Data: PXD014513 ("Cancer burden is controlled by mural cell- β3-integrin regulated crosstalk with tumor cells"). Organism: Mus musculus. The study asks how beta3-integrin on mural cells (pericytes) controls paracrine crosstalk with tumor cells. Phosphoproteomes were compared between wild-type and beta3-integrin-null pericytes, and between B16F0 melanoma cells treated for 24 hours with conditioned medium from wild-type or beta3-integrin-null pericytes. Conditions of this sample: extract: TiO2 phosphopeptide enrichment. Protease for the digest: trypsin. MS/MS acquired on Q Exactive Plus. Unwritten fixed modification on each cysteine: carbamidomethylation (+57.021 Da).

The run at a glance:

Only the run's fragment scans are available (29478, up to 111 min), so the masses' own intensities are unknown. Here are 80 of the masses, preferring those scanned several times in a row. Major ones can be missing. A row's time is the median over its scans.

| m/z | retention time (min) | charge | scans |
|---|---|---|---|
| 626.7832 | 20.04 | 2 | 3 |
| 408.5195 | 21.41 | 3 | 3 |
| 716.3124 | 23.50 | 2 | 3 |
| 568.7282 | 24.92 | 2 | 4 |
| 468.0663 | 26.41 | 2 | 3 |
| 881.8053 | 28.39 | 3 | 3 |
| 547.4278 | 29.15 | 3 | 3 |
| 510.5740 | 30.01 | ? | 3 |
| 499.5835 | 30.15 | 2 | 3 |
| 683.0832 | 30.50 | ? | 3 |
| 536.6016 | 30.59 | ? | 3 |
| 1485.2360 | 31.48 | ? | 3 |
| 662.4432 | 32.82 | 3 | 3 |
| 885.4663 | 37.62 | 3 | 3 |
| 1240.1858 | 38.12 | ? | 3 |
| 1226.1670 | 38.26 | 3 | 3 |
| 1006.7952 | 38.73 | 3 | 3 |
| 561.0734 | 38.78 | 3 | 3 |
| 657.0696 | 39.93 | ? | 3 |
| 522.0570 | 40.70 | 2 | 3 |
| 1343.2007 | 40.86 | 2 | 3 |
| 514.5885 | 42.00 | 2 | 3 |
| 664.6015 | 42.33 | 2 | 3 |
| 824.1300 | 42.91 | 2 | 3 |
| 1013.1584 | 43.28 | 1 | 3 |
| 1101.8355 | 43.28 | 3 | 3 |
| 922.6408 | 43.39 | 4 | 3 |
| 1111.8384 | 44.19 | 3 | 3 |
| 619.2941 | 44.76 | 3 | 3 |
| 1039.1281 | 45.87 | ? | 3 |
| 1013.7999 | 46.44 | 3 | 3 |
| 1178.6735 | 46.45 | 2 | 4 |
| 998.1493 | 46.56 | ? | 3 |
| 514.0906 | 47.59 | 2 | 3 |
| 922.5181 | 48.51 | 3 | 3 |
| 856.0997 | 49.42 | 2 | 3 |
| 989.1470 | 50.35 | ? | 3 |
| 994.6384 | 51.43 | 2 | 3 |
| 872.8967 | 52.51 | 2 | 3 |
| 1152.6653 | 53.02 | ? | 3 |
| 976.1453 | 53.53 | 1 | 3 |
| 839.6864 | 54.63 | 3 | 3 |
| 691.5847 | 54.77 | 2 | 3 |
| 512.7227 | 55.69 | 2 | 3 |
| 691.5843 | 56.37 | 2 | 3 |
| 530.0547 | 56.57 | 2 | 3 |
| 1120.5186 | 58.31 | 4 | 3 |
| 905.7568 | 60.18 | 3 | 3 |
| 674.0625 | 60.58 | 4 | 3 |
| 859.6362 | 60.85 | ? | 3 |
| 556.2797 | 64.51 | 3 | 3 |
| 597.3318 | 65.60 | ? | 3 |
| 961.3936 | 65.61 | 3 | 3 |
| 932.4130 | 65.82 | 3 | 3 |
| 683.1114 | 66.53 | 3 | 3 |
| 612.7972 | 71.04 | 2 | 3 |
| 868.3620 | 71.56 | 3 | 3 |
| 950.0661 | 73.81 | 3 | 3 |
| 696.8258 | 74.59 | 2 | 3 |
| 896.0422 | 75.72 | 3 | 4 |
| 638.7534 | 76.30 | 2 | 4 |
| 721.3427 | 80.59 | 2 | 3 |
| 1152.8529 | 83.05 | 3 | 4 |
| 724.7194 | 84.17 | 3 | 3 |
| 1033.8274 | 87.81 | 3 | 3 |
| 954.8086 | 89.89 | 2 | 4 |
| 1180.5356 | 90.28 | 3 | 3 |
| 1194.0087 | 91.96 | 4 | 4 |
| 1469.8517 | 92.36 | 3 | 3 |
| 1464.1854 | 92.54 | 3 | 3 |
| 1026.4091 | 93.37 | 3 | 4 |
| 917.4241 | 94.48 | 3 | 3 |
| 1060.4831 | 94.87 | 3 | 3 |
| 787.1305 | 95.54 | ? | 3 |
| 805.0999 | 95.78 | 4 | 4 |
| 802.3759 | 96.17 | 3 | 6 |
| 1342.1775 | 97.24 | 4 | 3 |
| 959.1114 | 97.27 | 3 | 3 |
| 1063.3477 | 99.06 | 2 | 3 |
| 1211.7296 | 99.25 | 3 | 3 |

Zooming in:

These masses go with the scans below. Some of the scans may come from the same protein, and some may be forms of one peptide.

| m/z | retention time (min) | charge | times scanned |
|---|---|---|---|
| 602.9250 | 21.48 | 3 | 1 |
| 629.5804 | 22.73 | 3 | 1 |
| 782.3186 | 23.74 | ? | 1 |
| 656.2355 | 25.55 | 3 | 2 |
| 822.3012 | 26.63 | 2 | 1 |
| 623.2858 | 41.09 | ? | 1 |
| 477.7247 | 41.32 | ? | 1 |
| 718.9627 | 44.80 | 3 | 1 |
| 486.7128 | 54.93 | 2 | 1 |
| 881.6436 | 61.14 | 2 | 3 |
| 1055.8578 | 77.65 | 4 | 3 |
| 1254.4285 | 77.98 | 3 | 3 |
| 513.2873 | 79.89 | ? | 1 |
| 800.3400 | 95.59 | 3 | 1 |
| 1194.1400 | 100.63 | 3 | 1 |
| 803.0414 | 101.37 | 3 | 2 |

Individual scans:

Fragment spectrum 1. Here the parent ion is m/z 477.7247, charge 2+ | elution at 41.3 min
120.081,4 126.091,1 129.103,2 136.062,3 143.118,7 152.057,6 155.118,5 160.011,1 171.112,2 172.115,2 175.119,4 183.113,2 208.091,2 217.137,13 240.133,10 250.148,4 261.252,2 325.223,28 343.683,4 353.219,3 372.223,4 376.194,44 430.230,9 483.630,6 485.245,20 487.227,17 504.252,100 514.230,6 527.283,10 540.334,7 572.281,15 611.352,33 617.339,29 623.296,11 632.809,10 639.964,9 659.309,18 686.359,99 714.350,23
Marked peaks:
143.118 → a2
171.112 → b2
175.119 → y1
240.133 → b3-H3PO4
343.683 → y6-H3PO4++
353.219 → b4-H3PO4
376.194 → y3
487.227 → y4-NH3
504.252 → y4
617.339 → y5
686.359 → y6-H3PO4
Top hit: GLS(+79.97)LQSNR (prob. 99%)

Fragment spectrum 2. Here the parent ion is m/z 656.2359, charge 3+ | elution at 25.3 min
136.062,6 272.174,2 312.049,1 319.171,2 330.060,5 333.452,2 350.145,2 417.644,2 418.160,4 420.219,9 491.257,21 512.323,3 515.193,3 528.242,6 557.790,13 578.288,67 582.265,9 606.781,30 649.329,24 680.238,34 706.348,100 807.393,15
Marked peaks:
319.171 → y3
420.219 → y4
491.257 → y5
578.288 → y6
649.329 → y7
680.238 → b6-H3PO4
706.348 → y8
807.393 → y9
Top hit: S(+79.97)RTGS(+79.97)ES(+79.97)SQTGASATSGR (prob. 25%) / S(+79.97)RTGS(+79.97)ESS(+79.97)QTGASATSGR (prob. 20%) / S(+79.97)RT(+79.97)GSES(+79.97)SQTGASATSGR (prob. 10%) / S(+79.97)RT(+79.97)GSESS(+79.97)QTGASATSGR (prob. 10%)

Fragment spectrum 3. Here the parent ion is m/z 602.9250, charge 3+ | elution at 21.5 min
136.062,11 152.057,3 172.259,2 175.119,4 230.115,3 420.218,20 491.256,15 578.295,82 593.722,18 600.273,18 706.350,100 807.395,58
Marked peaks:
175.119 → y1
230.115 → QT internal
420.218 → y4
491.256 → y5
578.295 → y6
600.273 → b6-H3PO4
706.350 → y8
807.395 → y9
Top hit: SRTGS(+79.97)ESSQTGASATSGR (prob. 30%) / S(+79.97)RTGSESSQTGASATSGR (prob. 30%) / SRT(+79.97)GSESSQTGASATSGR (prob. 15%) / SRTGSES(+79.97)SQTGASATSGR (prob. 10%)

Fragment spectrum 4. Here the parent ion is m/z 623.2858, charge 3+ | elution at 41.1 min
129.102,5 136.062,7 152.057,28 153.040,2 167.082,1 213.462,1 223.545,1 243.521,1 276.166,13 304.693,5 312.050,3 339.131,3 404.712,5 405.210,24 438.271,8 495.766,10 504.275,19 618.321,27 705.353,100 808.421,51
Marked peaks:
276.166 → y2
404.712 → b8-H3PO4++
405.210 → y3
504.275 → y4
618.321 → y5
705.353 → y6
808.421 → b8-H3PO4
Top hit: KLEVS(+79.97)PGDEQSNVETR (prob. 90%)

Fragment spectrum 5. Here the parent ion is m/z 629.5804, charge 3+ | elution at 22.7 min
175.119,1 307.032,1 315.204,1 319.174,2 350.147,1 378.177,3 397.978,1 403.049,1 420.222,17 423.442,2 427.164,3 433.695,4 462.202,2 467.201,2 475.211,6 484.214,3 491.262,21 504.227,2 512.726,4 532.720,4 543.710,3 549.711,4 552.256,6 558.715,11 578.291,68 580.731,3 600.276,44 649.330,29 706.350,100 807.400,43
Marked peaks:
175.119 → y1
319.174 → y3
420.222 → y4
491.262 → y5
578.291 → y6
600.276 → b6-H3PO4
649.330 → y7
706.350 → y8
807.400 → y9
Top hit: S(+79.97)RTGSES(+79.97)SQTGASATSGR (prob. 25%) / S(+79.97)RTGSESS(+79.97)QTGASATSGR (prob. 20%) / SRTGS(+79.97)ES(+79.97)SQTGASATSGR (prob. 15%) / SRTGS(+79.97)ESS(+79.97)QTGASATSGR (prob. 15%)

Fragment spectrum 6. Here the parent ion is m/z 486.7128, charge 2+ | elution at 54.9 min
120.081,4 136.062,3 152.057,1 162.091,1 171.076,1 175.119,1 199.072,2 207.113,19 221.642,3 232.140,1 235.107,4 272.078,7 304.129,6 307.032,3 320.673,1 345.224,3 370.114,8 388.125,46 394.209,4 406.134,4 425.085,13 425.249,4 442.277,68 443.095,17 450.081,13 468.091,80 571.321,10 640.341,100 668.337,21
Marked peaks:
120.081 → imm. F
175.119 → y1
207.113 → a2
221.642 → y4++
232.140 → y2
235.107 → b2
304.129 → b3-H3PO4
320.673 → y6-H3PO4++
345.224 → y3
394.209 → y7-H3PO4++
425.249 → y4-NH3
442.277 → y4
571.321 → y5
640.341 → y6-H3PO4
Top hit: SFS(+79.97)EPLGR (prob. 99%)

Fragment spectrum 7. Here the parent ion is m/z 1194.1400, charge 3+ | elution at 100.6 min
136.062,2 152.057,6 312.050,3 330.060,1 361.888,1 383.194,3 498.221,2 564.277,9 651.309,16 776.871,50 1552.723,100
Marked peaks: no assignments
Top hit: unidentified

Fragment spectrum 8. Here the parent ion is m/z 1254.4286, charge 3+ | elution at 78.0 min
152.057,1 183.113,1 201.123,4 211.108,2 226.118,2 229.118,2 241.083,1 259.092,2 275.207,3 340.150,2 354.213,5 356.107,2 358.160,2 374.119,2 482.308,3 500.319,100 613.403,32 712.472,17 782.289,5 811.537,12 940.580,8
Marked peaks:
201.123 → a2
211.108 → b2-H2O
226.118 → PQ internal
229.118 → b2
241.083 → EE-H2O internal
259.092 → EE internal
275.207 → y2
340.150 → b3-H2O
354.213 → PQK internal
356.107 → EED-H2O internal
358.160 → b3
374.119 → EED internal
482.308 → y4-H2O
500.319 → y4
613.403 → y5
712.472 → y6
811.537 → y7
940.580 → y8
Top hit: EVEEDS(+79.97)EDEEMS(+79.97)EDEDDS(+79.97)S(+79.97)GEEEVVIPQKK (prob. 70%)

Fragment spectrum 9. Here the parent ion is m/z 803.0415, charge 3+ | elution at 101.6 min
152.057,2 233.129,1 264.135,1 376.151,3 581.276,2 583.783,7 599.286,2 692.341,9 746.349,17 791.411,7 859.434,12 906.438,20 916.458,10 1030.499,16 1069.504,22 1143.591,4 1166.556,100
Marked peaks:
264.135 → b3-H3PO4
376.151 → PYD internal
583.783 → y10++
599.286 → b6-H3PO4
692.341 → y6
746.349 → b7-H3PO4
791.411 → y7
859.434 → b8-H3PO4
906.438 → y8
916.458 → b9-H3PO4
1030.499 → b10-H3PO4
1069.504 → y9
1143.591 → b11-H3PO4
1166.556 → y10
Top hit: S(+79.97)PPYTAFLGNLPYDVTEDSIK (prob. 95%)

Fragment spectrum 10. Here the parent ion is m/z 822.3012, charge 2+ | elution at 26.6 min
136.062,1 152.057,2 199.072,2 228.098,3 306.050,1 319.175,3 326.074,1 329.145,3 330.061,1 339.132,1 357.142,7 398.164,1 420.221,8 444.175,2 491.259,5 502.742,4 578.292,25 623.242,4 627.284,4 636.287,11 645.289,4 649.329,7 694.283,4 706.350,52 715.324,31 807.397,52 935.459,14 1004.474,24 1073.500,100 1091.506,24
Marked peaks:
228.098 → b3-H3PO4
319.175 → y3
326.074 → b3
357.142 → b4-H3PO4
420.221 → y4
444.175 → b5-H3PO4
491.259 → y5
502.742 → y11-H3PO4++
578.292 → y6
649.329 → y7
694.283 → y14-H3PO4++
706.350 → y8
807.397 → y9
935.459 → y10
1004.474 → y11-H3PO4
1091.506 → y12-H3PO4
Top hit: TGS(+79.97)ESS(+79.97)QTGASATSGR (prob. 90%) / T(+79.97)GSESS(+79.97)QTGASATSGR (prob. 10%)

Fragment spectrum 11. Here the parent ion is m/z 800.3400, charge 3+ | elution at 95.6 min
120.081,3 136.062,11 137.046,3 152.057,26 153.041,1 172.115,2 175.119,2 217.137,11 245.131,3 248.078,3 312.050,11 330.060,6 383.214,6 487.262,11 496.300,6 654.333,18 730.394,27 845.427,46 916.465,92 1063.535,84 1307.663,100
Marked peaks:
120.081 → imm. F
175.119 → y1
217.137 → a2
245.131 → b2
383.214 → y3
496.300 → y4
654.333 → y11++
730.394 → y6
845.427 → y7
916.465 → y8
1063.535 → y9
1307.663 → y11
Top hit: MLS(+79.97)SSFEDDPFFADSFLAHR (prob. 35%) / MLSS(+79.97)SFEDDPFFADSFLAHR (prob. 30%) / MLSSS(+79.97)FEDDPFFADSFLAHR (prob. 25%)

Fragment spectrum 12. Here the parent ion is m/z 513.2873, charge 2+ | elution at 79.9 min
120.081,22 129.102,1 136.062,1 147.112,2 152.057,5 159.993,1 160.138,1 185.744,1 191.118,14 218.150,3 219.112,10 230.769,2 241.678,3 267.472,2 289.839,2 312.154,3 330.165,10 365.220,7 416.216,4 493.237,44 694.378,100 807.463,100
Marked peaks:
120.081 → imm. F
129.102 → y1-H2O
147.112 → y1
191.118 → a2
218.150 → y2
219.112 → b2
312.154 → ISE-H2O internal
330.165 → ISE internal
365.220 → y3
694.378 → y6
807.463 → y7
Top hit: FAISELFAK (prob. 90%)

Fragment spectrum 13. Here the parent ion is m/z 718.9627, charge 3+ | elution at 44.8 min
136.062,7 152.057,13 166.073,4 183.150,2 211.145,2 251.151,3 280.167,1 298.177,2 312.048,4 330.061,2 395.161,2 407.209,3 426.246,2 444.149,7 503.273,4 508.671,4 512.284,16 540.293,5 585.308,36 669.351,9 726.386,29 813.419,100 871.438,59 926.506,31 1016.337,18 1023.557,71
Marked peaks:
183.150 → PL-CO internal
211.145 → PL internal
251.151 → b2
280.167 → PLS-H2O internal
298.177 → PLS internal
407.209 → y8++
426.246 → y4
503.273 → y10-H2O++
512.284 → y10++
540.293 → y5
726.386 → y7
813.419 → y8
926.506 → y9
1023.557 → y10
Top hit: HLS(+79.97)STS(+79.97)DDEPLSSVNHAAK (prob. 30%) / HLS(+79.97)S(+79.97)TSDDEPLSSVNHAAK (prob. 20%) / HLSS(+79.97)TS(+79.97)DDEPLSSVNHAAK (prob. 15%) / HLS(+79.97)ST(+79.97)SDDEPLSSVNHAAK (prob. 10%)

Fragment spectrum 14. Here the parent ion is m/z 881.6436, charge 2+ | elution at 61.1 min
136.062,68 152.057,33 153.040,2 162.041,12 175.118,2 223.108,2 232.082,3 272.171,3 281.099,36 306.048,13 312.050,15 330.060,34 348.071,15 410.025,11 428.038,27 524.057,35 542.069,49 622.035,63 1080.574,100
Marked peaks: no assignments
Top hit: no peptide assigned

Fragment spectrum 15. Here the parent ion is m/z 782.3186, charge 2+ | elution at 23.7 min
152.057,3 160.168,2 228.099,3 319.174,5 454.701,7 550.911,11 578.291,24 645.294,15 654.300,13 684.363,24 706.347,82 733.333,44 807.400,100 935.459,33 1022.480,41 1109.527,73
Against scan 10, this peptide measures about 79.97 Da lighter. Recurring here: that scan's y3, y6, y8, y9 and y10.
Marked peaks:
228.099 → b3-H3PO4
319.174 → y3
578.291 → y6
654.300 → y14-H3PO4++
706.347 → y8
733.333 → p-H3PO4++
807.400 → y9
935.459 → y10
1022.480 → y11
1109.527 → y12
Top hit: TGS(+79.97)ESSQTGASATSGR (prob. 80%) / T(+79.97)GSESSQTGASATSGR (prob. 15%)

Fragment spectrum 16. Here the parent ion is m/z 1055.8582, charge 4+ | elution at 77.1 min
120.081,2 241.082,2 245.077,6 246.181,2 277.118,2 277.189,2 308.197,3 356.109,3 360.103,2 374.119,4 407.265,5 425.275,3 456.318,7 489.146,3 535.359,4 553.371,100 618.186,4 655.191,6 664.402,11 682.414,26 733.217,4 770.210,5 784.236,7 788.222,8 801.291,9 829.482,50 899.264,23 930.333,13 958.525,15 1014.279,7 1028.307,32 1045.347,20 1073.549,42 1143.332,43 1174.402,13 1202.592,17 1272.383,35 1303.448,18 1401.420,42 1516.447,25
Marked peaks:
120.081 → imm. F
245.077 → ED internal
246.181 → y2
277.118 → EF internal
277.189 → y5++
308.197 → PPI internal
356.109 → EDE-H2O internal
360.103 → DED internal
374.119 → EDE internal
407.265 → PPIV internal
456.318 → y4
489.146 → DEDE internal
553.371 → y5
655.191 → b5
664.402 → y6-H2O
682.414 → y6
784.236 → b6
801.291 → b7-H3PO4
829.482 → y7
899.264 → b7
930.333 → b8-H3PO4
958.525 → y8
1028.307 → b8
1073.549 → y9
1143.332 → b9
1174.402 → b10-H3PO4
1202.592 → y10
1272.383 → b10
1303.448 → b11-H3PO4
1401.420 → b11
1516.447 → b12
Top hit: KEDS(+79.97)DEDEDEEDEDDS(+79.97)DEDEDDEEEDEFEPPIVK (prob. 90%)

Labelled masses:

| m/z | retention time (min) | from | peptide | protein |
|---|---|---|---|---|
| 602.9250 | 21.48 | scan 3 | SRTGS(+79.97)ESSQTGASATSGR (site uncertain) | Eif4b |
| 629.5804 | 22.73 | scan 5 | S(+79.97)RTGSES(+79.97)SQTGASATSGR (only a guess) | Eif4b, if the peptide is right |
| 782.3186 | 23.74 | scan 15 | TGS(+79.97)ESSQTGASATSGR (site uncertain) | Eif4b |
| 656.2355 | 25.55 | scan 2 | S(+79.97)RTGS(+79.97)ES(+79.97)SQTGASATSGR (only a guess) | Eif4b, if the peptide is right |
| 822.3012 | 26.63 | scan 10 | TGS(+79.97)ESS(+79.97)QTGASATSGR (site uncertain) | Eif4b |
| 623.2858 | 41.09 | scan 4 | KLEVS(+79.97)PGDEQSNVETR | Gnl3 |
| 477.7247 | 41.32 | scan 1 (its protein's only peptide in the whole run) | GLS(+79.97)LQSNR | Fez1 (rests on one peptide) |
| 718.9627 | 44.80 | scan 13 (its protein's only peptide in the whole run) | HLS(+79.97)STS(+79.97)DDEPLSSVNHAAK (only a guess) | Cmtr1, if the peptide is right (rests on one peptide) |
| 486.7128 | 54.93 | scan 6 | SFS(+79.97)EPLGR | Mlf1 |
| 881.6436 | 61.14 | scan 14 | not assigned | - |
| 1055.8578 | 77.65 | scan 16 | KEDS(+79.97)DEDEDEEDEDDS(+79.97)DEDEDDEEEDEFEPPIVK | Ncl |
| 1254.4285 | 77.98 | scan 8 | EVEEDS(+79.97)EDEEMS(+79.97)EDEDDS(+79.97)S(+79.97)GEEEVVIPQKK (uncertain) | Ncl, if the peptide is right |
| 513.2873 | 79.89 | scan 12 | FAISELFAK | Ncl |
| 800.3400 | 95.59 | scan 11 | MLS(+79.97)SSFEDDPFFADSFLAHR (site uncertain) | Mlf1 |
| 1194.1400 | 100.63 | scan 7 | not assigned | - |
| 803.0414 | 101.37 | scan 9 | S(+79.97)PPYTAFLGNLPYDVTEDSIK | Eif4b |

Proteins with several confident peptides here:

- Scans 3, 9, 10 and 15: 3 peptides of Eukaryotic translation initiation factor 4B (Eif4b, Q8BGD9). These scans cover residues 93-113 and 418-435 of its 611 residues. Scans 2 and 5 may belong here too.
- Scans 6 and 11: 2 peptides of Myeloid leukemia factor 1 (Mlf1, Q9QWV4). These scans cover residues 4-23 and 32-39 of its 267 residues.
- Scans 12 and 16: 2 peptides of Nucleolin (Ncl, P09405). These scans cover residues 142-175 and 327-335 of its 707 residues. Scan 8 may belong here too.